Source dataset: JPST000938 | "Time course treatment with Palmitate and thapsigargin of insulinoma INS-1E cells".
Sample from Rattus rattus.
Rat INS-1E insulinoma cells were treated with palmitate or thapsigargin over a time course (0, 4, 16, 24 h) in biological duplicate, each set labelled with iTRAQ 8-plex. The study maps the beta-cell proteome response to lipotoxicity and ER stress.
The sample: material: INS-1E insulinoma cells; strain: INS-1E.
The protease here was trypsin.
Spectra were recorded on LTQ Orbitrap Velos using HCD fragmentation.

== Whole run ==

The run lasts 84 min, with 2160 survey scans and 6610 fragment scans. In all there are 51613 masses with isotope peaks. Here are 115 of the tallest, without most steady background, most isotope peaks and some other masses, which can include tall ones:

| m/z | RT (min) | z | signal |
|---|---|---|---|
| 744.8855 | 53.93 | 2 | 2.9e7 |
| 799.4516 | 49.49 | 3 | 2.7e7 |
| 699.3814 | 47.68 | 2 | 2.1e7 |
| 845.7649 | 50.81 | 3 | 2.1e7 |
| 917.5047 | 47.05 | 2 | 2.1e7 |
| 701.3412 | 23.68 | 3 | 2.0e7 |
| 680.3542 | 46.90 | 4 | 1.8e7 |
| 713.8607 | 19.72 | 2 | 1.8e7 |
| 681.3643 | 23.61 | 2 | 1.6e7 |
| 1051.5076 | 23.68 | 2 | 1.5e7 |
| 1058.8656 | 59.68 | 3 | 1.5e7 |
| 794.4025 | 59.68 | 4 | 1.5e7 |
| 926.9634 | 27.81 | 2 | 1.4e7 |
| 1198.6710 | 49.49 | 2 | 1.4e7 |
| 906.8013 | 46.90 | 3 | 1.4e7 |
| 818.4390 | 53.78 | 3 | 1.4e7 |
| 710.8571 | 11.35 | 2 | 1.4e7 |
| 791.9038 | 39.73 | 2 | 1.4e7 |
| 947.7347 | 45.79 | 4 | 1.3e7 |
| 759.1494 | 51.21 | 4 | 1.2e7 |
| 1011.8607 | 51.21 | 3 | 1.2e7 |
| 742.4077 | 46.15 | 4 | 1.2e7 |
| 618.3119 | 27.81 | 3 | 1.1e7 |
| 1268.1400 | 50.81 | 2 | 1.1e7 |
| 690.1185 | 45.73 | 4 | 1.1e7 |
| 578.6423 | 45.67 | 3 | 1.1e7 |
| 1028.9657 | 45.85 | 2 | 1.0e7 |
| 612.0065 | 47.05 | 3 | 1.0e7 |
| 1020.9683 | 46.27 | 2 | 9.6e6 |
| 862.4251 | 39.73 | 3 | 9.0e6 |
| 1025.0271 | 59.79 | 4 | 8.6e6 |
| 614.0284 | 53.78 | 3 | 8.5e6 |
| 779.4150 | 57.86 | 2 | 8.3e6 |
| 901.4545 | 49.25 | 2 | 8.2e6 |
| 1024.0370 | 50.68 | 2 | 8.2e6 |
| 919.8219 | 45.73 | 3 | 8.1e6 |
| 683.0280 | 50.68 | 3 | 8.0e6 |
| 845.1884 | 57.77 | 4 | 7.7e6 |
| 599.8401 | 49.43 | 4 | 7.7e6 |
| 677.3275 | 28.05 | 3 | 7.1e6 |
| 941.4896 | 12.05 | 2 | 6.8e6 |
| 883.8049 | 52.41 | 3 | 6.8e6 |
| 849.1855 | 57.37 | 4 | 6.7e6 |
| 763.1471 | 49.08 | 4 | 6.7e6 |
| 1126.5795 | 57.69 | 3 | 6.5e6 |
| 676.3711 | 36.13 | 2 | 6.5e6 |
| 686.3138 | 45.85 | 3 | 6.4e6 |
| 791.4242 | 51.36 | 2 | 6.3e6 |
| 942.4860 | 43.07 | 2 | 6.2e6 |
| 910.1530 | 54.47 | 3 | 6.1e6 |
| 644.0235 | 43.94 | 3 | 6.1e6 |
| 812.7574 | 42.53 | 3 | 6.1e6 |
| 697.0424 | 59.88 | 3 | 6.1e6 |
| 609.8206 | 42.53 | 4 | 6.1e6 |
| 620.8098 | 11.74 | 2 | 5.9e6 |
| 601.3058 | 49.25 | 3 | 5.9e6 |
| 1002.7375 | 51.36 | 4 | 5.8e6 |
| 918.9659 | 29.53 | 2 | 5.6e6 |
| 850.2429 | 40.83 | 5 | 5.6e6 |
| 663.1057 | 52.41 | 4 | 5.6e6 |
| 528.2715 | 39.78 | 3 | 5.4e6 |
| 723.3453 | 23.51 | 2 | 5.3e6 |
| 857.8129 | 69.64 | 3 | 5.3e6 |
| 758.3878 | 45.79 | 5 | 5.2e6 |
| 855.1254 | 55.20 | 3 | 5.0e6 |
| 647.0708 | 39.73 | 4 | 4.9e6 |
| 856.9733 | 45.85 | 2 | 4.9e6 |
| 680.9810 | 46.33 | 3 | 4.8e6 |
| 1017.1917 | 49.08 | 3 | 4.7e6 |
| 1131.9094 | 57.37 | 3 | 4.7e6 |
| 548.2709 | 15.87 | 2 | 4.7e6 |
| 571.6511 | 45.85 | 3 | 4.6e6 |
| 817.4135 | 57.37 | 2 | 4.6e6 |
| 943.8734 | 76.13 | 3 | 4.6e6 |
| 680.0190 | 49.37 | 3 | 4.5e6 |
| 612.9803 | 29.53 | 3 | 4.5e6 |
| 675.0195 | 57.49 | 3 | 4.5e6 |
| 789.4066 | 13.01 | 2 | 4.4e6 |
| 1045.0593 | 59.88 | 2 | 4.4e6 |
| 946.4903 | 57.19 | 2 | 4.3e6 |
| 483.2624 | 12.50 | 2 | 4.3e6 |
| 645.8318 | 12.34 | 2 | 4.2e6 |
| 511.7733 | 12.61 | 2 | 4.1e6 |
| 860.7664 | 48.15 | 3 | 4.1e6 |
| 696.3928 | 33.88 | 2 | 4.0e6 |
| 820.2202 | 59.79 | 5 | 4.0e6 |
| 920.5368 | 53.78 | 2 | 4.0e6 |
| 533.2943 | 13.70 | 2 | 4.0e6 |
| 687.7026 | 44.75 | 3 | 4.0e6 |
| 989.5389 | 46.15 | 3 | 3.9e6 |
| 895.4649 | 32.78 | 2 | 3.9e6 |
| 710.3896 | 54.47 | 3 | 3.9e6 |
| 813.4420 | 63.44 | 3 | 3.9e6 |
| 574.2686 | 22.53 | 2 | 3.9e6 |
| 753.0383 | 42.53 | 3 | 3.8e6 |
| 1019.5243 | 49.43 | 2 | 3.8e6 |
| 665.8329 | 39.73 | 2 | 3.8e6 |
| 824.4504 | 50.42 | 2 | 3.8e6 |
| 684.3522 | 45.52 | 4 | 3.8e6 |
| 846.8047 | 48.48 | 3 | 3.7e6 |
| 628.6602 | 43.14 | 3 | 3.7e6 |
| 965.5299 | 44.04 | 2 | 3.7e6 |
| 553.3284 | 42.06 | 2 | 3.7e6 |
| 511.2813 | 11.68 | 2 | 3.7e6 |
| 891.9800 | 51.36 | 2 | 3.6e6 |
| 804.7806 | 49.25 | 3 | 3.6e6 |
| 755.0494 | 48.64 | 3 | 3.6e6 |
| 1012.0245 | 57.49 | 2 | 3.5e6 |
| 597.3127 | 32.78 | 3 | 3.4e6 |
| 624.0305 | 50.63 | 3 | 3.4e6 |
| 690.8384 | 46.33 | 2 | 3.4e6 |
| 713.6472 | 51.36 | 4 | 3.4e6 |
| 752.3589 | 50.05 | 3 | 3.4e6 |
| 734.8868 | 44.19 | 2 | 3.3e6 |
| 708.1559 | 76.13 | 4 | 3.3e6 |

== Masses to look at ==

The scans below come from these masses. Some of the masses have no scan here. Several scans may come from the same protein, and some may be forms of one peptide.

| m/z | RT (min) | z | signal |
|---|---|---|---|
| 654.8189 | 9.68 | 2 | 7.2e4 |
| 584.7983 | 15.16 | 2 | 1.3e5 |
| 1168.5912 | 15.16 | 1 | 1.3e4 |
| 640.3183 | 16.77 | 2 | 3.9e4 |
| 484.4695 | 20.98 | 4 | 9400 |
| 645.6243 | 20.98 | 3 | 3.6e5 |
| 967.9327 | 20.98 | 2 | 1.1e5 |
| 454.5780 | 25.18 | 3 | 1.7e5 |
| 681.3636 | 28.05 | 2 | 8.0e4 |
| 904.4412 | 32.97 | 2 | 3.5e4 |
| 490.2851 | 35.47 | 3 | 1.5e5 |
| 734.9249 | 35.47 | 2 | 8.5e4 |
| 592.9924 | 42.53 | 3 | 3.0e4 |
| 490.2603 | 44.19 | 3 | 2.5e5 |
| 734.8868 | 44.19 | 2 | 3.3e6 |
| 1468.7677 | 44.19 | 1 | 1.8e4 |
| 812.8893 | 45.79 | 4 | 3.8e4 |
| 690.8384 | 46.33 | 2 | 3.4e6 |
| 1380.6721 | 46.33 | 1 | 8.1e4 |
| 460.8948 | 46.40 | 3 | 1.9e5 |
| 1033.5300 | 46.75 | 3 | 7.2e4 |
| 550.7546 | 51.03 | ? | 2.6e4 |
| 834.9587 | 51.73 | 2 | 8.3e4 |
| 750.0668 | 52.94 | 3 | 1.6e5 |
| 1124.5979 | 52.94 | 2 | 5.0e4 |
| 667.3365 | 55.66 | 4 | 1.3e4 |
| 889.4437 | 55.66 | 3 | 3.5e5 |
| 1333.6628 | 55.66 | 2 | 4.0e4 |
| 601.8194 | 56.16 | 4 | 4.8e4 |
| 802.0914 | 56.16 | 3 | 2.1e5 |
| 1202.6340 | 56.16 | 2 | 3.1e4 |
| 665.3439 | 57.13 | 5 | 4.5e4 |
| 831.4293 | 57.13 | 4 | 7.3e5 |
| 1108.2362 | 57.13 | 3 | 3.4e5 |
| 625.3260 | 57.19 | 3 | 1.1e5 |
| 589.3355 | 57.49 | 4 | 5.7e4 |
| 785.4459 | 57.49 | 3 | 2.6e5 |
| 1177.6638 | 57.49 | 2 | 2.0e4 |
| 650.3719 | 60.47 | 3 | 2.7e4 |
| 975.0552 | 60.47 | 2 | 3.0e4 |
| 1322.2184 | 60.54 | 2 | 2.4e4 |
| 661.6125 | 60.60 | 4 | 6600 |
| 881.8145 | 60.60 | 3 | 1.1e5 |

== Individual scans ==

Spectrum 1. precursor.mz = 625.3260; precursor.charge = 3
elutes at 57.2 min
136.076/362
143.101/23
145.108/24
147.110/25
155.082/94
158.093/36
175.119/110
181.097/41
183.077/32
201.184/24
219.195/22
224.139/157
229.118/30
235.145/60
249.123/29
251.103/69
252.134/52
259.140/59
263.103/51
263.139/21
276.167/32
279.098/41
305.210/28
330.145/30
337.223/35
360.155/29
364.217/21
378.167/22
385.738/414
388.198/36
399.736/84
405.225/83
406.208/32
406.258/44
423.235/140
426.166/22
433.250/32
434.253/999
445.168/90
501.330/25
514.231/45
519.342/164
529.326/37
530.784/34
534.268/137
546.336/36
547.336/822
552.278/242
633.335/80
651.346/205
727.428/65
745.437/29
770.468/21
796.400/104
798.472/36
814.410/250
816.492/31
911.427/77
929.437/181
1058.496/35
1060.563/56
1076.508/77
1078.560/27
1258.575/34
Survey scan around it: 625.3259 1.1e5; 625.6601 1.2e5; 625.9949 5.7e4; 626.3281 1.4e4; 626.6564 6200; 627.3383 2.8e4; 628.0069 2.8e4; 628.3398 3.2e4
Candidates, best first:
* [+304.2054]-ELPT[-18.0106]AFDYVEFTR | 0.80
* [+304.2054]-ELPTAFD[-18.0106]YVEFTR | 0.05
The site of the modification is ambiguous.
Protein: Spectrin alpha chain, non-erythrocytic 1 (Sptan1, P16086, Rattus norvegicus)
Matched peaks under the best match: y1+ 175.119, y2+ 276.167, y3+ 423.235, y4+ 552.278, y5+ 651.346, y6+ 814.410, y7+ 929.437, y8+ 1076.508, b1+ 434.253, b2+ 547.336, b4+ 727.428, b5+ 798.472, b7+ 1060.563, y1-NH3+ 158.093, y2-NH3+ 259.140, y3-H2O+ 405.225, y3-NH3+ 406.208, y4-H2O+ 534.268, y5-H2O+ 633.335, y6-H2O+ 796.400, y7-H2O+ 911.427, y8-H2O+ 1058.496, b2-H2O+ 529.326, a1+ 406.258, a2+ 519.342, a5+ 770.468, internal T[-18.0106]A 155.082, internal PT[-18.0106] 181.097, internal VE 229.118, internal YV-CO 235.145, internal FT 249.123, internal DY-CO 251.103, internal PT[-18.0106]A 252.134, internal FD 263.103, internal YV 263.139, internal DY 279.098, internal DYV 378.167, internal FDY 426.166, internal PT[-18.0106]AFD 514.231, imm(Y) 136.076, intact tag 305.210

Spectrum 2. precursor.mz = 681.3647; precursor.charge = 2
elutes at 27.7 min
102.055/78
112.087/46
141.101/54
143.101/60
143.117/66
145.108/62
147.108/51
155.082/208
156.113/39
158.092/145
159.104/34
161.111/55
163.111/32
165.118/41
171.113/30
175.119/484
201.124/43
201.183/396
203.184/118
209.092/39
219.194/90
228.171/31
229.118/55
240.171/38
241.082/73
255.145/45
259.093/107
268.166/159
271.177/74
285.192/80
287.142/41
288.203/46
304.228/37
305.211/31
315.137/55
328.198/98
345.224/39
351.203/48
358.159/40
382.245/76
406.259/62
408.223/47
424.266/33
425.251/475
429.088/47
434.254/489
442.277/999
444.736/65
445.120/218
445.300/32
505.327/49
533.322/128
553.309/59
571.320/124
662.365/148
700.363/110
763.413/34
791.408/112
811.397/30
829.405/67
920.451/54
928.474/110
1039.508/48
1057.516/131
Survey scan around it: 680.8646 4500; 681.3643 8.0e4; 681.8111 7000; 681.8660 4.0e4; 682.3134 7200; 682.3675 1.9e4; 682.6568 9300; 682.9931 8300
Candidates, best first:
* [+304.2054]-EVEEEPGLR | 0.99
Protein: Hypoxia up-regulated protein 1 (Hyou1, Q63617, Rattus norvegicus)
Matched peaks: y1+ 175.119, y2+ 288.203, y3+ 345.224, y4+ 442.277, y5+ 571.320, y6+ 700.363, y7+ 829.405, y8+ 928.474, b1+ 434.254, b2+ 533.322, b3+ 662.365, b4+ 791.408, b5+ 920.451, y1-NH3+ 158.092, y2-NH3+ 271.177, y3-NH3+ 328.198, y4-H2O+ 424.266, y4-NH3+ 425.251, y5-H2O+ 553.309, y7-H2O+ 811.397, a1+ 406.259, a2+ 505.327, a4+ 763.413, internal GL-CO 143.117, internal PG 155.082, internal GL 171.113, internal VE-CO 201.124, internal VE 229.118, internal EE-H2O 241.082, internal EE 259.093, internal PGL 268.166, internal VEE 358.159, imm(E) 102.055, imm(R-NH3) 112.087, intact tag 305.211

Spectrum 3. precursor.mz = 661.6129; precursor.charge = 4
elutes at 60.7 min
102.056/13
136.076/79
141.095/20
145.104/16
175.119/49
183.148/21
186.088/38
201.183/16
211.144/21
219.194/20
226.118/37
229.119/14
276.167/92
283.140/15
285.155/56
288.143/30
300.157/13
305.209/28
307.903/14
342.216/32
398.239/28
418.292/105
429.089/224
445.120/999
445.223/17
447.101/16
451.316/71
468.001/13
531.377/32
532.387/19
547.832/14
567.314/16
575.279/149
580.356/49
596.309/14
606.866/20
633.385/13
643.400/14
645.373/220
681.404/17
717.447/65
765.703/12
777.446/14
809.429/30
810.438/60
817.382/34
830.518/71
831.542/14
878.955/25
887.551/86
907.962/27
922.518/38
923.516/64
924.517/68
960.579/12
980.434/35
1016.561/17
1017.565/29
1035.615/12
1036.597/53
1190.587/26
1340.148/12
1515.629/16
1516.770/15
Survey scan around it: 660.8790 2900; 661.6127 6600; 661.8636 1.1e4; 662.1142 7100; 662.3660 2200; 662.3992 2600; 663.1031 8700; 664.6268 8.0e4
Candidates, best first:
* [+304.2054]-ILEGLGPQVELPLYNQPSDTR | 0.99
Protein: Nuclear receptor co-repressor 2 (Ncor2, A0A0G2JU91, Rattus norvegicus)
Matched peaks: y1+ 175.119, y2+ 276.167, y5+ 575.279, y5++ 288.143, y7+ 817.382, y8+ 980.434, y10+ 1190.587, y15++ 878.955, b1+ 418.292, b2+ 531.377, b4+ 717.447, b5+ 830.518, b6+ 887.551, internal GPQ 283.140, internal LEG 300.157, internal PQVEL 567.314, imm(E) 102.056, imm(Y) 136.076, intact tag 305.209, b2+ M+1 532.387

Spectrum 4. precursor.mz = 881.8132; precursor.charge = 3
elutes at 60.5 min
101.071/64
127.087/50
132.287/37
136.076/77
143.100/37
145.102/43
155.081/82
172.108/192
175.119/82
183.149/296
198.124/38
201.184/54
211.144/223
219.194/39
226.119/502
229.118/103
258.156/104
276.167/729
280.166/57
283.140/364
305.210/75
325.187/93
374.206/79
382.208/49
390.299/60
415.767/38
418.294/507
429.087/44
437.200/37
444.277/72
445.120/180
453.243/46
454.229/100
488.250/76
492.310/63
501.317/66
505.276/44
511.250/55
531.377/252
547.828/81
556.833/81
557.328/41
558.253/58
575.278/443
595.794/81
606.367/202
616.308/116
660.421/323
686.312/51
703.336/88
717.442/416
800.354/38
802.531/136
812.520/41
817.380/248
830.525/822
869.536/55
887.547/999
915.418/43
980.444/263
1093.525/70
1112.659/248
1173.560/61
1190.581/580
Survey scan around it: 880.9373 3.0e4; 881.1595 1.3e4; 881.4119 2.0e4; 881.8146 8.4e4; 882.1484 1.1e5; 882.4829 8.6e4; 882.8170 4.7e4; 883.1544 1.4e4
Same neutral mass as scan 3, in a different charge state and at about the same time. The peaks in common include that scan's b5+, b6+, y1+, y2+, y5+, y7+, y8+ and y10+.
Candidates, best first:
* [+304.2054]-ILEGLGPQVELPLYNQPSDTR | 0.99
Protein: Nuclear receptor co-repressor 2 (Ncor2, A0A0G2JU91, Rattus norvegicus)
Matched peaks: y1+ 175.119, y2+ 276.167, y5+ 575.278, y6+ 703.336, y7+ 817.380, y8+ 980.444, y9+ 1093.525, y10+ 1190.581, y10++ 595.794, b1+ 418.294, b2+ 531.377, b3+ 660.421, b4+ 717.442, b5+ 830.525, b6+ 887.547, b8+ 1112.659, y2-H2O+ 258.156, y5-NH3+ 558.253, y6-NH3+ 686.312, y7-NH3+ 800.354, y10-NH3+ 1173.560, b5-H2O+ 812.520, b6-H2O+ 869.536, a1+ 390.299, a5+ 802.531, internal GP-CO 127.087, internal GP 155.081, internal LP-CO 183.149, internal PQ-CO 198.124, internal LP 211.144, internal PQ 226.119, internal VE 229.118, internal GPQ 283.140, internal PQV 325.187, internal PLY 374.206, internal GPQV 382.208, internal PQVE 454.229, internal PLYN 488.250, internal PLYNQ 616.308, imm(Q) 101.071, imm(Y) 136.076, intact tag 305.210

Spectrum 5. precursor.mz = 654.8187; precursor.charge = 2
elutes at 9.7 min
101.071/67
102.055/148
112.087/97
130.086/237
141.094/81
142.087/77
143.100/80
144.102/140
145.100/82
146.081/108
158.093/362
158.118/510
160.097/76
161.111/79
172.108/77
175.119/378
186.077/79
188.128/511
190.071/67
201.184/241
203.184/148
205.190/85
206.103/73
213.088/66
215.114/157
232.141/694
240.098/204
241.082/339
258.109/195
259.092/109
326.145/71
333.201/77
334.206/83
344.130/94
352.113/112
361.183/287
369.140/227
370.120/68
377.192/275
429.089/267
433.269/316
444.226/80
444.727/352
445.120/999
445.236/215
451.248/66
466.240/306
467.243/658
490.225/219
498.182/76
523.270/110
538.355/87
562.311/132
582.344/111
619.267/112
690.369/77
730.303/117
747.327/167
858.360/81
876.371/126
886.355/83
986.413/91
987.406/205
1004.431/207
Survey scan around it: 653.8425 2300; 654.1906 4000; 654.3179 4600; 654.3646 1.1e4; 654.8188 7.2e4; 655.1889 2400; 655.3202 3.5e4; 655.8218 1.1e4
Candidates, best first:
* [+304.2054]-QEQEEEGR | 0.99
Protein: Cytosolic acyl coenzyme A thioester hydrolase (Acot7, Q64559, Rattus norvegicus)
Matched peaks: y1+ 175.119, y2+ 232.141, y3+ 361.183, y4+ 490.225, y5+ 619.267, y6+ 747.327, y7+ 876.371, b1+ 433.269, b2+ 562.311, b3+ 690.369, y1-NH3+ 158.093, y2-NH3+ 215.114, y6-NH3+ 730.303, y7-H2O+ 858.360, imm(Q) 101.071, imm(E) 102.055, imm(R-NH3) 112.087

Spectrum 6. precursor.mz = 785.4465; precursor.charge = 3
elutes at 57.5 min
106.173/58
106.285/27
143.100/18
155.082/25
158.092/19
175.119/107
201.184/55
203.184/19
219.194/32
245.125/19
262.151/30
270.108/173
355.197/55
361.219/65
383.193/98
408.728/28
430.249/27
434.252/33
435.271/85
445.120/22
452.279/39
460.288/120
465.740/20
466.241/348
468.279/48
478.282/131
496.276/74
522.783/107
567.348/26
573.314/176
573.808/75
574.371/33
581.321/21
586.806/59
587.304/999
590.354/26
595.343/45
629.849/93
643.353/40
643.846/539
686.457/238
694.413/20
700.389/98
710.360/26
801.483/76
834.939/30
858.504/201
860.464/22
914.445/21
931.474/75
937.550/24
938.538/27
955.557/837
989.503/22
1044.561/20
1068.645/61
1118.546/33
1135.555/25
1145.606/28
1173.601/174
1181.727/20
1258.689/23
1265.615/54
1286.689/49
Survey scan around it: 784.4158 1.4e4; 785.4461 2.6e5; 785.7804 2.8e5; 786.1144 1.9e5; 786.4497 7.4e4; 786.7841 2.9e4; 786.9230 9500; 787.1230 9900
Candidates, best first:
* [+304.2054]-ERPEDLELLPGDLLVVSR | 0.99
Protein: Phosphatidylinositol 3-kinase regulatory subunit beta (Pik3r2, Q63788, Rattus norvegicus)
Matched peaks: y1+ 175.119, y2+ 262.151, y3+ 361.219, y4+ 460.288, y6+ 686.457, y7+ 801.483, y8+ 858.504, y9+ 955.557, y9++ 478.282, y10+ 1068.645, y11+ 1181.727, b1+ 434.252, b2+ 590.354, b4++ 408.728, b5+ 931.474, b5++ 466.241, b6+ 1044.561, b6++ 522.783, b7+ 1173.601, b7++ 587.304, b8+ 1286.689, b8++ 643.846, b9++ 700.389, b12++ 834.939, y1-NH3+ 158.092, y2-NH3+ 245.125, y9-H2O+ 937.550, y9-NH3+ 938.538, b5-NH3+ 914.445, a7+ 1145.606, a8+ 1258.689, internal PG 155.082, internal PGD 270.108, internal LPGD 383.193, internal PGDLL 496.276, internal PGDLLV 595.343

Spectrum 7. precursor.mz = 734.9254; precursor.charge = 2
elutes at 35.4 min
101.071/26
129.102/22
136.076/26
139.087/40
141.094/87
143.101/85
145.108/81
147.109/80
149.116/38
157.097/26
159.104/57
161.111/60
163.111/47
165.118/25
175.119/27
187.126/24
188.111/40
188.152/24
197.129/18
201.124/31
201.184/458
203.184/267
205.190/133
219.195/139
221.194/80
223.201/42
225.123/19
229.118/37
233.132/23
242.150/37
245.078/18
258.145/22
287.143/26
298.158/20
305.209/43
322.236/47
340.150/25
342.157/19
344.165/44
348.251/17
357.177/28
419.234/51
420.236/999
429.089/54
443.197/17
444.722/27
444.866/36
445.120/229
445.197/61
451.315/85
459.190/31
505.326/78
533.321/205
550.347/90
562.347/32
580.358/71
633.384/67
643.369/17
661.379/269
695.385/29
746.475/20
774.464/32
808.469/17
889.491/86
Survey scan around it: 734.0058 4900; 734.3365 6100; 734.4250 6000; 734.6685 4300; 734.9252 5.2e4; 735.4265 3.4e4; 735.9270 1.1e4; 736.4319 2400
Candidates, best first:
* [+304.2054]-DLQLDEK[+304.2054] | 0.99
Protein: Ral GTPase-activating protein subunit alpha-1 (Ralgapa1, O55007, Rattus norvegicus)
Matched peaks: y1+ 451.315, y2+ 580.358, y3+ 695.385, y4+ 808.469, b1+ 420.236, b2+ 533.321, b3+ 661.379, b4+ 774.464, b5+ 889.491, y2-H2O+ 562.347, b3-H2O+ 643.369, a2+ 505.326, a3+ 633.384, a4+ 746.475, internal QLD 357.177, imm(Q) 101.071, intact tag 305.209

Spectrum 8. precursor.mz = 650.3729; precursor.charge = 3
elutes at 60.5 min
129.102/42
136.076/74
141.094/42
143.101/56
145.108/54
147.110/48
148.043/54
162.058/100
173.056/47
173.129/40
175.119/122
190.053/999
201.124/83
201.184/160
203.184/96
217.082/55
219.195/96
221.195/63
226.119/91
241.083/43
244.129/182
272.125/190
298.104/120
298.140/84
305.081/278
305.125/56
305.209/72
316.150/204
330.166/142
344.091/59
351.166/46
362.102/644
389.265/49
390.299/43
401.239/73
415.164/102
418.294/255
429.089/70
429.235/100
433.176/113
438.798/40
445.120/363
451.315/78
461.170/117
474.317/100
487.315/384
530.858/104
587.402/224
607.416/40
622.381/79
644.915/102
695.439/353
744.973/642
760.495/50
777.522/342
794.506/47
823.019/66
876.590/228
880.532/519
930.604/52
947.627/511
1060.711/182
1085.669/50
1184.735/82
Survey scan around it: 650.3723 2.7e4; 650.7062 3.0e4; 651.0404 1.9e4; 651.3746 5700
Candidates, best first:
* [+42.0106]-M[+15.9949]DGVVTDLIAVGLK[+304.2054]R | 0.99
Protein: Polypyrimidine tract-binding protein 3 (Rod1, A6KDW5, Rattus norvegicus)
Matched peaks: y1+ 175.119, y2+ 607.416, y4+ 777.522, y4++ 389.265, y5+ 876.590, y5++ 438.798, y6+ 947.627, y6++ 474.317, y7+ 1060.711, y7++ 530.858, y8++ 587.402, y9++ 644.915, y10++ 695.439, y11++ 744.973, y12++ 794.506, y13++ 823.019, y14++ 880.532, b1+ 190.053, b2+ 305.081, b3+ 362.102, b4+ 461.170, y4-NH3+ 760.495, y6-NH3+ 930.604, b2-CH4SO+ 241.083, b3-CH4SO+ 298.104, b3-H2O+ 344.091, a1+ 162.058, a4+ 433.176, internal DG 173.056, internal VT-CO 173.129, internal VT 201.124, internal TD 217.082, internal DGV 272.125, internal VTD-H2O 298.140, internal VTD 316.150, internal TDL 330.166, internal VTDL 429.235, intact tag 305.209

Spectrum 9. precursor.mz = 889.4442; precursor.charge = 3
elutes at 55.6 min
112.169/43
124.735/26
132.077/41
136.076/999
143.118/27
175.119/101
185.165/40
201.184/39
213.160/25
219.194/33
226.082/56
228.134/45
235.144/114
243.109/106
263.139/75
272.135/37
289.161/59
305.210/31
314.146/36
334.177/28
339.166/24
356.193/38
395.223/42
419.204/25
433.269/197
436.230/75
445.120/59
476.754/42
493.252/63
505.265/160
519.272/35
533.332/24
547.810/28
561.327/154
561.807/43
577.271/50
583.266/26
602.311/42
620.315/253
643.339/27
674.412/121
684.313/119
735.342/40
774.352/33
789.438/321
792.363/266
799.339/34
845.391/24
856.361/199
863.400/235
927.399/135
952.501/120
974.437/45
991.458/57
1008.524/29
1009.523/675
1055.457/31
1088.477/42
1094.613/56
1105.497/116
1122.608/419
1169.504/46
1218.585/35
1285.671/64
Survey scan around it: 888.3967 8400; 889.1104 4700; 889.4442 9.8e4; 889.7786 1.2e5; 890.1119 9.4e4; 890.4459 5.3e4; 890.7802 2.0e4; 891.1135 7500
Candidates, best first:
* [+304.2054]-QQLDYGIYVINQAGDTM[+15.9949]FNR | 0.99
Protein: Beta-1,4-galactosyltransferase (B4galt1, G3V722, Rattus norvegicus)
Matched peaks: y1+ 175.119, y2+ 289.161, y3+ 436.230, y4+ 583.266, y5+ 684.313, y6+ 799.339, y7+ 856.361, y8+ 927.399, y9+ 1055.457, y10+ 1169.504, b1+ 433.269, b2+ 561.327, b3+ 674.412, b4+ 789.438, b5+ 952.501, b6+ 1009.523, b7+ 1122.608, b8+ 1285.671, y2-NH3+ 272.135, y3-NH3+ 419.204, y4-CH4SO+ 519.272, y5-CH4SO+ 620.315, y6-CH4SO+ 735.342, y7-CH4SO+ 792.363, y8-CH4SO+ 863.400, y9-CH4SO+ 991.458, y10-CH4SO+ 1105.497, y11-CH4SO+ 1218.585, a2+ 533.332, a7+ 1094.613, internal VI-CO 185.165, internal VI 213.160, internal IN 228.134, internal YV-CO 235.144, internal NQ 243.109, internal YV 263.139, internal NQA 314.146, internal YGI 334.177, internal INQ 356.193, imm(Y) 136.076, intact tag 305.210

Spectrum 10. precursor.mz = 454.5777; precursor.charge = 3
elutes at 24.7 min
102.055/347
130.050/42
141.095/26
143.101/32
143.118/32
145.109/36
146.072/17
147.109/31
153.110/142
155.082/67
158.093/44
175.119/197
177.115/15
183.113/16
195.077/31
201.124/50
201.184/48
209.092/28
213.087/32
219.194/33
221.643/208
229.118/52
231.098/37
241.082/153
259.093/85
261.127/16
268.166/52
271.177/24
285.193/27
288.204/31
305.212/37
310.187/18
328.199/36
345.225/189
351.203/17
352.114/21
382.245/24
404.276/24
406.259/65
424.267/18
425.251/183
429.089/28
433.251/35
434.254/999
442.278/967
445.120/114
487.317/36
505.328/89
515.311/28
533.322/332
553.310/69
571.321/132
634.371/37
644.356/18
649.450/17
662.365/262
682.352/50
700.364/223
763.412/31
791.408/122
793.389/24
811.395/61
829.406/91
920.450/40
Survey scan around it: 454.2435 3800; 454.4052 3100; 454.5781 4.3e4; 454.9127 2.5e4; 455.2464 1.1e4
Same neutral mass as scan 2, in a different charge state, but 3 min earlier. Shared peaks include scan 2's b5+, y1+, y2+, y3+, y4+, y5+, y6+ and y7+.
Candidates, best first:
* [+304.2054]-EVEEEPGLR | 0.99
Protein: Hypoxia up-regulated protein 1 (Hyou1, Q63617, Rattus norvegicus)
Matched peaks: y1+ 175.119, y2+ 288.204, y3+ 345.225, y4+ 442.278, y4++ 221.643, y5+ 571.321, y6+ 700.364, y7+ 829.406, b1+ 434.254, b2+ 533.322, b3+ 662.365, b4+ 791.408, b5+ 920.450, y1-NH3+ 158.093, y2-NH3+ 271.177, y3-NH3+ 328.199, y4-H2O+ 424.267, y4-NH3+ 425.251, y5-H2O+ 553.310, y6-H2O+ 682.352, y7-H2O+ 811.395, b2-H2O+ 515.311, b3-H2O+ 644.356, a1+ 406.259, a2+ 505.328, a3+ 634.371, a4+ 763.412, internal PG 155.082, internal VE-CO 201.124, internal VE 229.118, internal EE-CO 231.098, internal EE-H2O 241.082, internal EE 259.093, internal PGL 268.166, imm(E) 102.055, intact tag 305.212

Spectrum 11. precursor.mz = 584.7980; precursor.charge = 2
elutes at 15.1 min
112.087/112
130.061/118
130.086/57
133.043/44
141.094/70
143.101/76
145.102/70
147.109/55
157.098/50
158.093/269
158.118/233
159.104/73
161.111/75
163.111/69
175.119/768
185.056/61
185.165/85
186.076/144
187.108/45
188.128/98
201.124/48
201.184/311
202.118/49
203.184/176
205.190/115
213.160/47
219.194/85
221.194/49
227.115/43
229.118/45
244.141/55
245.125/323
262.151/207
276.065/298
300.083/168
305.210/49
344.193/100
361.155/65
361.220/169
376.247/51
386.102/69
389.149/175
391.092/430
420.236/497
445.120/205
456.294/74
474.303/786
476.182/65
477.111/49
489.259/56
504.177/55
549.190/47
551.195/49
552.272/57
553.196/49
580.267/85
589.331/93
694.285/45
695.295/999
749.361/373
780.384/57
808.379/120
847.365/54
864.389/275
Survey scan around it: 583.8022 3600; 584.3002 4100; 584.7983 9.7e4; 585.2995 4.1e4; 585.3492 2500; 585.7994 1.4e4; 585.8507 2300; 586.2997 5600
Candidates, best first:
* [+304.2054]-DC[+57.0215]DIVSR | 0.99
Protein: Cytoplasmic linker associated protein 1 (Clasp1, F1LNQ9, Rattus norvegicus)
Matched peaks: y1+ 175.119, y2+ 262.151, y3+ 361.220, y4+ 474.303, y5+ 589.331, y6+ 749.361, b1+ 420.236, b2+ 580.267, b3+ 695.295, b4+ 808.379, y1-NH3+ 158.093, y2-H2O+ 244.141, y2-NH3+ 245.125, y3-NH3+ 344.193, y4-H2O+ 456.294, a2+ 552.272, a4+ 780.384, internal IV-CO 185.165, internal VS 187.108, internal DI-CO 201.124, internal IV 213.160, internal DI 229.118, internal C[+57.0215]D 276.065, internal C[+57.0215]DI 389.149, imm(R-NH3) 112.087, imm(C(cam)) 133.043, intact tag 305.210

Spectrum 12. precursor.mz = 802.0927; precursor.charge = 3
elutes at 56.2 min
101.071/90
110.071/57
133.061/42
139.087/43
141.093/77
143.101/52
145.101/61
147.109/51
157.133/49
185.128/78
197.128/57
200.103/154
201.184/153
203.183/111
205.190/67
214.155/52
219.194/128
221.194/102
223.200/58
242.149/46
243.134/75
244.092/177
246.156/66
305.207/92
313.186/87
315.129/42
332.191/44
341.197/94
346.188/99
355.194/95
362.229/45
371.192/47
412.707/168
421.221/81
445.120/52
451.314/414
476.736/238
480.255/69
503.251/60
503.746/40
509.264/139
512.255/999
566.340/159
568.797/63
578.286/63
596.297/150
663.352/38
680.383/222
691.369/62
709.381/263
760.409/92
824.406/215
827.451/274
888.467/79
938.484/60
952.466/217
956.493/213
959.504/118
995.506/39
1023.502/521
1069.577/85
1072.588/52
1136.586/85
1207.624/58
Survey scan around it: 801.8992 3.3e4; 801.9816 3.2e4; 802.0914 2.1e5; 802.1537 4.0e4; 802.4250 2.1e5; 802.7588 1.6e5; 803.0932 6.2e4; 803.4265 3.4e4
Candidates, best first:
* [+304.2054]-GM[+15.9949]SIDQALAQLEFNDK[+304.2054] | 0.99
Protein: Large ribosomal subunit protein uL22m (Mrpl22, P0C2C0, Rattus norvegicus)
Matched peaks: y1+ 451.314, y2+ 566.340, y3+ 680.383, y4+ 827.451, y5+ 956.493, y6+ 1069.577, b1+ 362.229, b2+ 509.264, b3+ 596.297, b4+ 709.381, b5+ 824.406, b6+ 952.466, b7+ 1023.502, b8+ 1136.586, b9+ 1207.624, y3-NH3+ 663.352, y5-H2O+ 938.484, b3-H2O+ 578.286, b5-CH4SO+ 760.409, b6-CH4SO+ 888.467, b7-CH4SO+ 959.504, b8-CH4SO+ 1072.588, a7+ 995.506, internal AL-CO 157.133, internal AL 185.128, internal QA 200.103, internal QL-CO 214.155, internal QL 242.149, internal LE 243.134, internal DQ 244.092, internal QAL 313.186, internal DQA 315.129, internal QLE 371.192, imm(Q) 101.071, intact tag 305.207

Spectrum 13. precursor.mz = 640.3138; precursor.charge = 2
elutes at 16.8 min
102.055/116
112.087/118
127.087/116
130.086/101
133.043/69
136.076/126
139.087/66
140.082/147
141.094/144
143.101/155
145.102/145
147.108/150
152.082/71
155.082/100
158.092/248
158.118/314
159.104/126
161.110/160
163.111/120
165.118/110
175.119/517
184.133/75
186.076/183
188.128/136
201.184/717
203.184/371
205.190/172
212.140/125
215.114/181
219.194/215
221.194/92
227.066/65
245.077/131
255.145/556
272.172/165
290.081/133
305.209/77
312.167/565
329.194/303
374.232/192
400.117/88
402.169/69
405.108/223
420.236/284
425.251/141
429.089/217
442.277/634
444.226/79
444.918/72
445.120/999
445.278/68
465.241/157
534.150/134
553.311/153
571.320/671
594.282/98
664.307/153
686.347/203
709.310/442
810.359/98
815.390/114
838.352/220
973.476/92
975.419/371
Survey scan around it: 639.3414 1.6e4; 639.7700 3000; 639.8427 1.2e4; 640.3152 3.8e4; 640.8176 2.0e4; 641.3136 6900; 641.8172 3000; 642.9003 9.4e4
Candidates, best first:
* [+304.2054]-C[+57.0215]EDELGPR | 0.99
Protein: RCG46046 (Astn1, A6ID38, Rattus norvegicus)
Matched peaks: y1+ 175.119, y2+ 272.172, y3+ 329.194, y4+ 442.277, y5+ 571.320, y6+ 686.347, y7+ 815.390, b1+ 465.241, b2+ 594.282, b3+ 709.310, b4+ 838.352, y1-NH3+ 158.092, y2-NH3+ 255.145, y3-NH3+ 312.167, y4-NH3+ 425.251, y5-H2O+ 553.311, a4+ 810.359, imm(E) 102.055, imm(R-NH3) 112.087, imm(C(cam)) 133.043, intact tag 305.209

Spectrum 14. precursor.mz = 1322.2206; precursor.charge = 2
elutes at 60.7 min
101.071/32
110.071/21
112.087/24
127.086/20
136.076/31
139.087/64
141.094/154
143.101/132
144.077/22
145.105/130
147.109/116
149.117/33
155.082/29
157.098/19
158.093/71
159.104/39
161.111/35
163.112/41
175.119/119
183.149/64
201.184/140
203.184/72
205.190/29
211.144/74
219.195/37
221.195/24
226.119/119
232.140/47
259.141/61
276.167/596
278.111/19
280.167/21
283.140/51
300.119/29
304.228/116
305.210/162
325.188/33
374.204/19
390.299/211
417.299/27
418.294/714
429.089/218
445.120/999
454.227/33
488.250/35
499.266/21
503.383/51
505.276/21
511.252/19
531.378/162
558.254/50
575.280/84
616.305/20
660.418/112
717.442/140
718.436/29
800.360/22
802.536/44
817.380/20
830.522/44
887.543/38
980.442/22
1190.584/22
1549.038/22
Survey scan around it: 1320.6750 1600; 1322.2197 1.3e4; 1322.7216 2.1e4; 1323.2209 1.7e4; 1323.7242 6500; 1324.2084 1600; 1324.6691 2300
The same neutral mass as scan 3, in a different charge state and at about the same time. The peaks in common include scan 3's b5+, b6+, y1+, y2+, y5+, y7+, y8+ and y10+.
Candidates, best first:
* [+304.2054]-ILEGLGPQVELPLYNQPSDTR | 0.99
Protein: Nuclear receptor co-repressor 2 (Ncor2, A0A0G2JU91, Rattus norvegicus)
Matched peaks: y1+ 175.119, y2+ 276.167, y5+ 575.280, y7+ 817.380, y8+ 980.442, y10+ 1190.584, b1+ 418.294, b2+ 531.378, b3+ 660.418, b4+ 717.442, b5+ 830.522, b6+ 887.543, y1-NH3+ 158.093, y2-NH3+ 259.141, y5-NH3+ 558.254, y7-NH3+ 800.360, a1+ 390.299, a2+ 503.383, a5+ 802.536, internal GP-CO 127.086, internal GP 155.082, internal LP-CO 183.149, internal LP 211.144, internal PQ 226.119, internal YN 278.111, internal GPQ 283.140, internal PSD 300.119, internal PQV 325.188, internal PLY 374.204, internal PQVE 454.227, internal PLYN 488.250, internal PLYNQ 616.305, imm(Q) 101.071, imm(R-NH3) 112.087, imm(Y) 136.076, intact tag 305.210, b4+ M+1 718.436

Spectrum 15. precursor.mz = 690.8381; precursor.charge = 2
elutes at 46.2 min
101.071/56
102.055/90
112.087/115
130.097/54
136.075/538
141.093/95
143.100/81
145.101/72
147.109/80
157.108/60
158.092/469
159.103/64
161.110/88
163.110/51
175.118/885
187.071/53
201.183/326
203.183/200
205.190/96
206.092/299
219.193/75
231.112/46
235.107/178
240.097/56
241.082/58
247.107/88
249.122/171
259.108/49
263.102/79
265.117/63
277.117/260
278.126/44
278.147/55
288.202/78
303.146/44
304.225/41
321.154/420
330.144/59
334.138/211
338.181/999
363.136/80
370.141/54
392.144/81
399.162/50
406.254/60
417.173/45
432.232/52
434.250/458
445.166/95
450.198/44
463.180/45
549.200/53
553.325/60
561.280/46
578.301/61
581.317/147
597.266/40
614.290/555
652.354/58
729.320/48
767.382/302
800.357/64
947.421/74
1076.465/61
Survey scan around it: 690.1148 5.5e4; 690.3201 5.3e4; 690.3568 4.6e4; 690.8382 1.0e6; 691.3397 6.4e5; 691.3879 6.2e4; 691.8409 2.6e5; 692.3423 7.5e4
Candidates, best first:
* [+304.2054]-EFADFEYR | 0.99
Protein: LSM14A mRNA processing body assembly factor (Lsm14a, A0A0G2JUK2, Rattus norvegicus)
Matched peaks: y1+ 175.118, y2+ 338.181, y4+ 614.290, y5+ 729.320, y6+ 800.357, y7+ 947.421, b1+ 434.250, b2+ 581.317, b3+ 652.354, b4+ 767.382, y1-H2O+ 157.108, y1-NH3+ 158.092, y2-NH3+ 321.154, y3-NH3+ 450.198, y4-NH3+ 597.266, a1+ 406.254, a2+ 553.325, internal AD 187.071, internal DF-CO 235.107, internal FE-CO 249.122, internal FE-H2O 259.108, internal DF 263.102, internal FE 277.117, internal FAD 334.138, internal DFE 392.144, internal ADFE 463.180, imm(E) 102.055, imm(R-NH3) 112.087, imm(Y) 136.075

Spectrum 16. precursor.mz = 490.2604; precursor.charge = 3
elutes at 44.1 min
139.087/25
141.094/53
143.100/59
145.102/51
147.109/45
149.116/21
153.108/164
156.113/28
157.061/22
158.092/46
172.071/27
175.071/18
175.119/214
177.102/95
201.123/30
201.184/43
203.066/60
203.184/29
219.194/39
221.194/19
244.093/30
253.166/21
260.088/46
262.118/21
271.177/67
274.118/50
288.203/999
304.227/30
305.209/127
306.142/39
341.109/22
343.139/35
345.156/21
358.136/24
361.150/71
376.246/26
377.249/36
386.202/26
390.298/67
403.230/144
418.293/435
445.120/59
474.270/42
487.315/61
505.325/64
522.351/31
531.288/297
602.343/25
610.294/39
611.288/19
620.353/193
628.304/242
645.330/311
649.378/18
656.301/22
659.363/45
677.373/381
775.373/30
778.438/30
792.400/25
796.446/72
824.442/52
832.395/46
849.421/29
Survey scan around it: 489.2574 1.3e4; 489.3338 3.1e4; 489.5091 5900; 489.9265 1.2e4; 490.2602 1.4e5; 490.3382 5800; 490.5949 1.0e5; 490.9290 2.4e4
Candidates, best first:
* [+304.2054]-LSDGFNGADLR | 0.99
Protein: 26S proteasome regulatory subunit 10B (Psmc6, A6KDZ6, Rattus norvegicus)
Matched peaks: y1+ 175.119, y2+ 288.203, y3+ 403.230, y4+ 474.270, y5+ 531.288, y6+ 645.330, y7+ 792.400, y8+ 849.421, b1+ 418.293, b2+ 505.325, b3+ 620.353, b4+ 677.373, b5+ 824.442, y1-NH3+ 158.092, y2-NH3+ 271.177, y3-NH3+ 386.202, y6-NH3+ 628.304, y7-NH3+ 775.373, y8-NH3+ 832.395, b2-H2O+ 487.315, b3-H2O+ 602.343, b4-H2O+ 659.363, a1+ 390.298, a4+ 649.378, a5+ 796.446, internal NG 172.071, internal SD-CO 175.071, internal SD 203.066, internal GAD 244.093, internal SDG 260.088, internal FN 262.118, internal NGAD 358.136, intact tag 305.209

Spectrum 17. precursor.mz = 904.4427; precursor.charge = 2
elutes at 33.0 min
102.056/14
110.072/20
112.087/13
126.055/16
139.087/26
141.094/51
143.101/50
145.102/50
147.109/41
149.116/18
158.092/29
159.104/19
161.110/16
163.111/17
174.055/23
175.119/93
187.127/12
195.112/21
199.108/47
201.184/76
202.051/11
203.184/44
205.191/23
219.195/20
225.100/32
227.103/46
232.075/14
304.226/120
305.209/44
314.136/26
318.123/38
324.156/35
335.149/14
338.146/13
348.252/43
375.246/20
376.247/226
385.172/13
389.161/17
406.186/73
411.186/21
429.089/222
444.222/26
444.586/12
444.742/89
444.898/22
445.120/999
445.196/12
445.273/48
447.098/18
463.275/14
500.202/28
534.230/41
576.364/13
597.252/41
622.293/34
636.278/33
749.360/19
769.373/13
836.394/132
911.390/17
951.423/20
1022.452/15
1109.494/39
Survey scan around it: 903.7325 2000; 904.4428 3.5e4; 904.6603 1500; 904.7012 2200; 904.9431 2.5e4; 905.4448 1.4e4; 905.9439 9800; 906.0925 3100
Candidates, best first:
* [+304.2054]-APPESADSLTEAC[+57.0215]R | 0.99
Protein: Huntingtin interacting protein 1 (Hip1, A0ABK0LGQ7, Rattus norvegicus)
Matched peaks: y1+ 175.119, y2+ 335.149, y3+ 406.186, y5+ 636.278, y6+ 749.360, y7+ 836.394, y8+ 951.423, y9+ 1022.452, y10+ 1109.494, b1+ 376.247, y1-NH3+ 158.092, y2-NH3+ 318.123, y3-NH3+ 389.161, a1+ 348.252, internal PES 314.136, internal PPE 324.156, internal PESA 385.172, internal PPES 411.186, internal PESAD 500.202, internal PPESAD 597.252, imm(E) 102.056, imm(R-NH3) 112.087, intact tag 305.209

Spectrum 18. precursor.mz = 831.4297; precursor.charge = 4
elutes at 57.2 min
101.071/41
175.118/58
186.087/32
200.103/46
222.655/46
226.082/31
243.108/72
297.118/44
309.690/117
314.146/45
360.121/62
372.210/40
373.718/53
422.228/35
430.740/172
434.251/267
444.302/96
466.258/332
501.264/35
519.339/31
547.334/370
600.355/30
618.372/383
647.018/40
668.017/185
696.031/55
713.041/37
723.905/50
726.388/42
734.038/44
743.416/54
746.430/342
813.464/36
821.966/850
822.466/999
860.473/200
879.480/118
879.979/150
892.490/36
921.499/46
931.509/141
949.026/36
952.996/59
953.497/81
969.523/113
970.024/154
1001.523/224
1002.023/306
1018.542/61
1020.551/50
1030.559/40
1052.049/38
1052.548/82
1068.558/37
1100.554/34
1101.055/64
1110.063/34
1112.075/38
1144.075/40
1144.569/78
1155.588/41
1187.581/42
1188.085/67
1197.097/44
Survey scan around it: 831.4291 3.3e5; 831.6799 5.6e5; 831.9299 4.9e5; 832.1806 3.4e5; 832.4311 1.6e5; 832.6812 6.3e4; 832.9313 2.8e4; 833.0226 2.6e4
Candidates, best first:
* [+304.2054]-ELAQNASSDTPM[+15.9949]DPVTFIQTLPSDLRR | 0.99
Protein: E3 ubiquitin-protein ligase HUWE1 (Huwe1, P51593, Rattus norvegicus)
Matched peaks: y1+ 175.118, y3+ 444.302, y3++ 222.655, y6+ 743.416, y6++ 372.210, y12++ 723.905, y14++ 821.966, y15++ 879.480, y16++ 952.996, y17++ 1001.523, y17+++ 668.017, y18++ 1052.049, b1+ 434.251, b2+ 547.334, b3+ 618.372, b4+ 746.430, b5+ 860.473, b6+ 931.509, b7+ 1018.542, y6-NH3+ 726.388, y14-NH3++ 813.464, y17-CH4SO++ 969.523, y19-H2O++ 1100.554, y19-NH3++ 1101.055, y20-H2O++ 1144.075, y20-NH3++ 1144.569, y21-H2O++ 1187.581, y21-NH3++ 1188.085, b3-H2O+ 600.355, a2+ 519.339, internal NA 186.087, internal AQ 200.103, internal QN 243.108, internal AQN 314.146, internal PM[+15.9949]D 360.121, imm(Q) 101.071, y14++ M+1 822.466, y15++ M+1 879.979, y16++ M+1 953.497, y17-CH4SO++ M+1 970.024, y17++ M+1 1002.023, y18++ M+1 1052.548

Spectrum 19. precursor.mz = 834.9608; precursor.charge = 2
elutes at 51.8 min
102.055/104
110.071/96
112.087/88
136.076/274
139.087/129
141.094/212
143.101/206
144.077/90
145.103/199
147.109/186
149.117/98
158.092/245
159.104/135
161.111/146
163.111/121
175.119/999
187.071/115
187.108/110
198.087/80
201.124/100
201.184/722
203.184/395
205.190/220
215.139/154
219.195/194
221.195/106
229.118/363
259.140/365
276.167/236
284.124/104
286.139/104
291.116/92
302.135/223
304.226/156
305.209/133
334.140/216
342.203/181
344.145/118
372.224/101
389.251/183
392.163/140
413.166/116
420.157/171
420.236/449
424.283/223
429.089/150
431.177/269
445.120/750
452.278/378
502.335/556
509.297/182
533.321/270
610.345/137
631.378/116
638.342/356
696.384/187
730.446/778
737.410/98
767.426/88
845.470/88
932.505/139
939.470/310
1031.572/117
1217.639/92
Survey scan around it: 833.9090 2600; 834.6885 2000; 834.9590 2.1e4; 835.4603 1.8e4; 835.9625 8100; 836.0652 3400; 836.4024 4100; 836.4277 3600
Candidates, best first:
* [+304.2054]-FGEVSDVEIITR | 0.99
Protein: Nucleolar protein 8 (Nol8, A0A1W2Q629, Rattus norvegicus)
Matched peaks: y1+ 175.119, y2+ 276.167, y3+ 389.251, y4+ 502.335, y5+ 631.378, y6+ 730.446, y7+ 845.470, y8+ 932.505, y9+ 1031.572, y11+ 1217.639, b1+ 452.278, b3+ 638.342, b4+ 737.410, b6+ 939.470, y1-NH3+ 158.092, y2-NH3+ 259.140, y3-NH3+ 372.224, a1+ 424.283, a3+ 610.345, internal VSD-H2O 284.124, internal GEV 286.139, internal VSD 302.135, internal VEI 342.203, internal DVE 344.145, internal EVSD 431.177, imm(E) 102.055, imm(R-NH3) 112.087, intact tag 305.209

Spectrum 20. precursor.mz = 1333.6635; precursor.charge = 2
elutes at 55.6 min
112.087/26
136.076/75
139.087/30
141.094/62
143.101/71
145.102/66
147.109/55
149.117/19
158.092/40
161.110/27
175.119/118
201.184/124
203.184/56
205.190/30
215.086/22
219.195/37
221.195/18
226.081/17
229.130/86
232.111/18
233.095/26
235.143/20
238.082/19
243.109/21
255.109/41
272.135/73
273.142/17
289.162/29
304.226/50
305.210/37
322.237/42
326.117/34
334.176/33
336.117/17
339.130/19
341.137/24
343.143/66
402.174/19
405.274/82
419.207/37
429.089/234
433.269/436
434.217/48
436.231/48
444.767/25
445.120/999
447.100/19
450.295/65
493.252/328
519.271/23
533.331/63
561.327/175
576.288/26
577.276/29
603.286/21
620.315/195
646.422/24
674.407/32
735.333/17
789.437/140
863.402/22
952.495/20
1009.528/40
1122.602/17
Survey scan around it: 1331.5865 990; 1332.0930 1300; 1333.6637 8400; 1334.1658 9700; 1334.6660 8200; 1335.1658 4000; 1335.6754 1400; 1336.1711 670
The same neutral mass as scan 9, at another charge and at about the same time. The peaks in common include scan 9's b3+, b4+, b5+, b6+, b7+, y1+, y2+ and y3+.
Candidates, best first:
* [+304.2054]-QQLDYGIYVINQAGDTM[+15.9949]FNR | 0.99
Protein: Beta-1,4-galactosyltransferase (B4galt1, G3V722, Rattus norvegicus)
Matched peaks: y1+ 175.119, y2+ 289.162, y3+ 436.231, b1+ 433.269, b2+ 561.327, b3+ 674.407, b4+ 789.437, b5+ 952.495, b6+ 1009.528, b7+ 1122.602, y1-NH3+ 158.092, y2-NH3+ 272.135, y3-NH3+ 419.207, y4-CH4SO+ 519.271, y5-CH4SO+ 620.315, y6-CH4SO+ 735.333, y8-CH4SO+ 863.402, a1+ 405.274, a2+ 533.331, a3+ 646.422, internal YGI 334.176, internal DYG 336.117, imm(R-NH3) 112.087, imm(Y) 136.076, intact tag 305.210, y2-NH3+ M+1 273.142

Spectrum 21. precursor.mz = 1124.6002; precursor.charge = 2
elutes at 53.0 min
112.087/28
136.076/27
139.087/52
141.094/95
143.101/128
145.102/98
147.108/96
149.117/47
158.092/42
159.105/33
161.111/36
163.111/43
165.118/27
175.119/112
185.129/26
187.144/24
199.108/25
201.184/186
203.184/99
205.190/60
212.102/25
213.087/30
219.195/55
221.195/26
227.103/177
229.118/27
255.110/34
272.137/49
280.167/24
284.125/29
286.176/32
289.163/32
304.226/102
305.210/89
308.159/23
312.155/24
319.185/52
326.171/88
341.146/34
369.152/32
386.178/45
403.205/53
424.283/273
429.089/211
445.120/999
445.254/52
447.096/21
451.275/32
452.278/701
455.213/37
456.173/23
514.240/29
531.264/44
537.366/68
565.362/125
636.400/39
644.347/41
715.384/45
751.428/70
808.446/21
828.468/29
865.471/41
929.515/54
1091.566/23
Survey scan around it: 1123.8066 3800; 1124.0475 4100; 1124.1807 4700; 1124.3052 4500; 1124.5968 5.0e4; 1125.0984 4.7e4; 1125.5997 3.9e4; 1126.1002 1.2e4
Candidates, best first:
* [+304.2054]-FIADGGPEVETIALQNNR | 0.99
Protein: SURP and G-patch domain-containing protein 1 (Sugp1, Q68FU8, Rattus norvegicus)
Matched peaks: y1+ 175.119, y2+ 289.163, y3+ 403.205, y4+ 531.264, y5+ 644.347, y6+ 715.384, y7+ 828.468, y8+ 929.515, b1+ 452.278, b2+ 565.362, b3+ 636.400, b4+ 751.428, b5+ 808.446, b6+ 865.471, b8+ 1091.566, y1-NH3+ 158.092, y2-NH3+ 272.137, y3-NH3+ 386.178, y4-NH3+ 514.240, a1+ 424.283, a2+ 537.366, internal GGP 212.102, internal GPE 284.125, internal TIA 286.176, internal PEV-H2O 308.159, internal PEV 326.171, internal GGPE 341.146, internal PEVE 455.213, imm(R-NH3) 112.087, intact tag 305.210

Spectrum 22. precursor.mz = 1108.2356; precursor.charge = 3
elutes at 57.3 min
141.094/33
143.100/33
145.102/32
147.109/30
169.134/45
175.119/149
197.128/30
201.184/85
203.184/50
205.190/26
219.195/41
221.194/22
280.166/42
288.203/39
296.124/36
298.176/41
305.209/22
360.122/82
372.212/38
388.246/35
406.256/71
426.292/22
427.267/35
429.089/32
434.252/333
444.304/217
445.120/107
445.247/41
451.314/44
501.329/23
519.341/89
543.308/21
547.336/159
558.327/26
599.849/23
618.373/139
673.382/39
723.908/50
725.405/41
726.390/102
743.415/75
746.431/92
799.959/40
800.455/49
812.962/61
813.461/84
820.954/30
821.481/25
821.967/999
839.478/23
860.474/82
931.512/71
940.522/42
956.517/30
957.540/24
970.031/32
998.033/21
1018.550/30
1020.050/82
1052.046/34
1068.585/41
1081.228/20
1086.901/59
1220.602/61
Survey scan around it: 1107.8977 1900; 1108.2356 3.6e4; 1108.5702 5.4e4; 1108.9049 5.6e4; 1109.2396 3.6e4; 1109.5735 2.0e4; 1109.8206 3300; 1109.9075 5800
The same neutral mass as scan 18, in a different charge state and at about the same time. The peaks in common include that scan's b7+, y1+, y3+, y6+, y6++, y12++, y14++ and y18++.
Candidates, best first:
* [+304.2054]-ELAQNASSDTPM[+15.9949]DPVTFIQTLPSDLRR | 0.99
Protein: E3 ubiquitin-protein ligase HUWE1 (Huwe1, P51593, Rattus norvegicus)
Matched peaks: y1+ 175.119, y3+ 444.304, y4++ 280.166, y6+ 743.415, y6++ 372.212, y8+ 957.540, y9++ 543.308, y10++ 599.849, y11++ 673.382, y12++ 723.908, y14++ 821.967, y18++ 1052.046, b1+ 434.252, b2+ 547.336, b3+ 618.373, b4+ 746.431, b5+ 860.474, b6+ 931.512, b7+ 1018.550, b9+ 1220.602, y3-H2O+ 426.292, y6-H2O+ 725.405, y6-NH3+ 726.390, y7-NH3+ 839.478, y8-NH3+ 940.522, y9-NH3+ 1068.585, y14-H2O++ 812.962, y14-NH3++ 813.461, y18-CH4SO++ 1020.050, a1+ 406.256, a2+ 519.341, parent-CH4SO+++ 1086.901, internal PV-CO 169.134, internal PV 197.128, internal PVT 298.176, internal PM[+15.9949]D 360.122, internal PVTF 445.247, internal PVTFI 558.327, intact tag 305.209

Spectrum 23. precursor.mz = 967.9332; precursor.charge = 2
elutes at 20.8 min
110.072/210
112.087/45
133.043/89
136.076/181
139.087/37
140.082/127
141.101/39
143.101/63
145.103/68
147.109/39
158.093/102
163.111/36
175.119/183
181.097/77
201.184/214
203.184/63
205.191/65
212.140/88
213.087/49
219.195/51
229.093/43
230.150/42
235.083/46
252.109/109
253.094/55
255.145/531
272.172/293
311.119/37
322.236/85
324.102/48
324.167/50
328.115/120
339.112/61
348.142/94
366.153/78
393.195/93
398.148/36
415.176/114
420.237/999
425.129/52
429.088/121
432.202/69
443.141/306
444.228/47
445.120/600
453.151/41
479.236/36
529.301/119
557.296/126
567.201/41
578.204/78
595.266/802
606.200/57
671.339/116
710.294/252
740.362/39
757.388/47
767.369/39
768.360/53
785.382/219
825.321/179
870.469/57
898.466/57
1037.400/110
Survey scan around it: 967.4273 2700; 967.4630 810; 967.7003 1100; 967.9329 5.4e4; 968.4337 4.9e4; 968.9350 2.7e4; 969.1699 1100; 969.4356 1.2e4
Candidates, best first:
* [+304.2054]-DHNNLPDDDYC[+57.0215]PR | 0.99
Protein: Tyrosine-protein kinase BAZ1B (Baz1b, A6J0E2, Rattus norvegicus)
Matched peaks: y1+ 175.119, y2+ 272.172, y3+ 432.202, y4+ 595.266, y5+ 710.294, y6+ 825.321, y8+ 1037.400, b1+ 420.237, b2+ 557.296, b3+ 671.339, b4+ 785.382, b5+ 898.466, y1-NH3+ 158.093, y2-NH3+ 255.145, y3-NH3+ 415.176, b4-H2O+ 767.369, b4-NH3+ 768.360, a2+ 529.301, a4+ 757.388, a5+ 870.469, internal PD 213.087, internal NN 229.093, internal HN 252.109, internal YC[+57.0215] 324.102, internal PDD 328.115, internal HNN 366.153, internal PDDD 443.141, internal HNNL 479.236, internal PDDDY 606.200, imm(H) 110.072, imm(R-NH3) 112.087, imm(C(cam)) 133.043, imm(Y) 136.076

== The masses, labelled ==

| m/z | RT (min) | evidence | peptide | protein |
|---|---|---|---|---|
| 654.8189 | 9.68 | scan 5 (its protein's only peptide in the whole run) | [+304.2054]-QEQEEEGR | Acot7 (rests on one peptide) |
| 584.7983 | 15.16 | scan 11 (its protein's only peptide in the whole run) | [+304.2054]-DC[+57.0215]DIVSR | Clasp1 (rests on one peptide) |
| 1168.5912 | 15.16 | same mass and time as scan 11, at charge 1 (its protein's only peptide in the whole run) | [+304.2054]-DC[+57.0215]DIVSR | Clasp1 (rests on one peptide) |
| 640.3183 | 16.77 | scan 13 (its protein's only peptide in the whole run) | [+304.2054]-C[+57.0215]EDELGPR | Astn1 (rests on one peptide) |
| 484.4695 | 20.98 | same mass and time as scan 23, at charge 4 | [+304.2054]-DHNNLPDDDYC[+57.0215]PR | Baz1b |
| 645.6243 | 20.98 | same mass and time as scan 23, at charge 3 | [+304.2054]-DHNNLPDDDYC[+57.0215]PR | Baz1b |
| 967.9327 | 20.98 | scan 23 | [+304.2054]-DHNNLPDDDYC[+57.0215]PR | Baz1b |
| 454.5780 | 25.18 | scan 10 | [+304.2054]-EVEEEPGLR | Hyou1 |
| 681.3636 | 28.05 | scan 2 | [+304.2054]-EVEEEPGLR | Hyou1 |
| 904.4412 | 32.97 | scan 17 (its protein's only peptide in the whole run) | [+304.2054]-APPESADSLTEAC[+57.0215]R | Hip1 (rests on one peptide) |
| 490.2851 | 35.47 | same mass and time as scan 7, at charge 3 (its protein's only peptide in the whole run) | [+304.2054]-DLQLDEK[+304.2054] | Ralgapa1 (rests on one peptide) |
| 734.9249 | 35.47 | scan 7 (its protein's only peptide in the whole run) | [+304.2054]-DLQLDEK[+304.2054] | Ralgapa1 (rests on one peptide) |
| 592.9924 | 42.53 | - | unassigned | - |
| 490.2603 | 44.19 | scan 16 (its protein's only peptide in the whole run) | [+304.2054]-LSDGFNGADLR | Psmc6 (rests on one peptide) |
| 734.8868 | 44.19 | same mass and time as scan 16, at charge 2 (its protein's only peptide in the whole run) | [+304.2054]-LSDGFNGADLR | Psmc6 (rests on one peptide) |
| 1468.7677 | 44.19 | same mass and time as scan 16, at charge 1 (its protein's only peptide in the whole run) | [+304.2054]-LSDGFNGADLR | Psmc6 (rests on one peptide) |
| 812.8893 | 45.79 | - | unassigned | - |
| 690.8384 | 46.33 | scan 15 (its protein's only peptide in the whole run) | [+304.2054]-EFADFEYR | Lsm14a (rests on one peptide) |
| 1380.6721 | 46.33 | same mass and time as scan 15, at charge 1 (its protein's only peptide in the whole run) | [+304.2054]-EFADFEYR | Lsm14a (rests on one peptide) |
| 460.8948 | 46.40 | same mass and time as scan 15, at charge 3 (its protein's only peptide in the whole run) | [+304.2054]-EFADFEYR | Lsm14a (rests on one peptide) |
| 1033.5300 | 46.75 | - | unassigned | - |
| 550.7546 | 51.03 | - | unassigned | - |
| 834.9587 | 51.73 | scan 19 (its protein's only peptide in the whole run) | [+304.2054]-FGEVSDVEIITR | Nol8 (rests on one peptide) |
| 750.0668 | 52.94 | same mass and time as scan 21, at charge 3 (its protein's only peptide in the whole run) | [+304.2054]-FIADGGPEVETIALQNNR | Sugp1 (rests on one peptide) |
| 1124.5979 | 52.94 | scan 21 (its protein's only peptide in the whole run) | [+304.2054]-FIADGGPEVETIALQNNR | Sugp1 (rests on one peptide) |
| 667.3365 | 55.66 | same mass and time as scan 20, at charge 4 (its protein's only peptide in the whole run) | [+304.2054]-QQLDYGIYVINQAGDTM[+15.9949]FNR | B4galt1 (rests on one peptide) |
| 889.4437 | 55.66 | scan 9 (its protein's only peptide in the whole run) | [+304.2054]-QQLDYGIYVINQAGDTM[+15.9949]FNR | B4galt1 (rests on one peptide) |
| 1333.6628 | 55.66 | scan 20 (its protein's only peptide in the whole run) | [+304.2054]-QQLDYGIYVINQAGDTM[+15.9949]FNR | B4galt1 (rests on one peptide) |
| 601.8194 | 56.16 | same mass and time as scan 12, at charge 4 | [+304.2054]-GM[+15.9949]SIDQALAQLEFNDK[+304.2054] | Mrpl22 |
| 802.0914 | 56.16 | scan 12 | [+304.2054]-GM[+15.9949]SIDQALAQLEFNDK[+304.2054] | Mrpl22 |
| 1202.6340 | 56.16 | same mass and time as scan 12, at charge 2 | [+304.2054]-GM[+15.9949]SIDQALAQLEFNDK[+304.2054] | Mrpl22 |
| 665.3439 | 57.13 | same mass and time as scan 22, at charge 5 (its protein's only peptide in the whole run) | [+304.2054]-ELAQNASSDTPM[+15.9949]DPVTFIQTLPSDLRR | Huwe1 (rests on one peptide) |
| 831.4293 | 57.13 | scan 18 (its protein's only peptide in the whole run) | [+304.2054]-ELAQNASSDTPM[+15.9949]DPVTFIQTLPSDLRR | Huwe1 (rests on one peptide) |
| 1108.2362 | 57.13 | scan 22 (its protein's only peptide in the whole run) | [+304.2054]-ELAQNASSDTPM[+15.9949]DPVTFIQTLPSDLRR | Huwe1 (rests on one peptide) |
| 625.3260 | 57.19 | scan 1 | [+304.2054]-ELPT[-18.0106]AFDYVEFTR (site uncertain) | Sptan1 |
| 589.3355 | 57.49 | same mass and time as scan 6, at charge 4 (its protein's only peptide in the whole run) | [+304.2054]-ERPEDLELLPGDLLVVSR | Pik3r2 (rests on one peptide) |
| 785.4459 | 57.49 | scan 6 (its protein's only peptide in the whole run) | [+304.2054]-ERPEDLELLPGDLLVVSR | Pik3r2 (rests on one peptide) |
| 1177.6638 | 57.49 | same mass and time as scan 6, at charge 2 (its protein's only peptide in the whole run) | [+304.2054]-ERPEDLELLPGDLLVVSR | Pik3r2 (rests on one peptide) |
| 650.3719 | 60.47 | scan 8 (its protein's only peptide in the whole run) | [+42.0106]-M[+15.9949]DGVVTDLIAVGLK[+304.2054]R | Rod1 (rests on one peptide) |
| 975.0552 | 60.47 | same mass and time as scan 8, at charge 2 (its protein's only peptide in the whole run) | [+42.0106]-M[+15.9949]DGVVTDLIAVGLK[+304.2054]R | Rod1 (rests on one peptide) |
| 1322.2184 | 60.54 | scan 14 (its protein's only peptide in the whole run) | [+304.2054]-ILEGLGPQVELPLYNQPSDTR | Ncor2 (rests on one peptide) |
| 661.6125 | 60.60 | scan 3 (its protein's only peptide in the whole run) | [+304.2054]-ILEGLGPQVELPLYNQPSDTR | Ncor2 (rests on one peptide) |
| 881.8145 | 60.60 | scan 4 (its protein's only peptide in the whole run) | [+304.2054]-ILEGLGPQVELPLYNQPSDTR | Ncor2 (rests on one peptide) |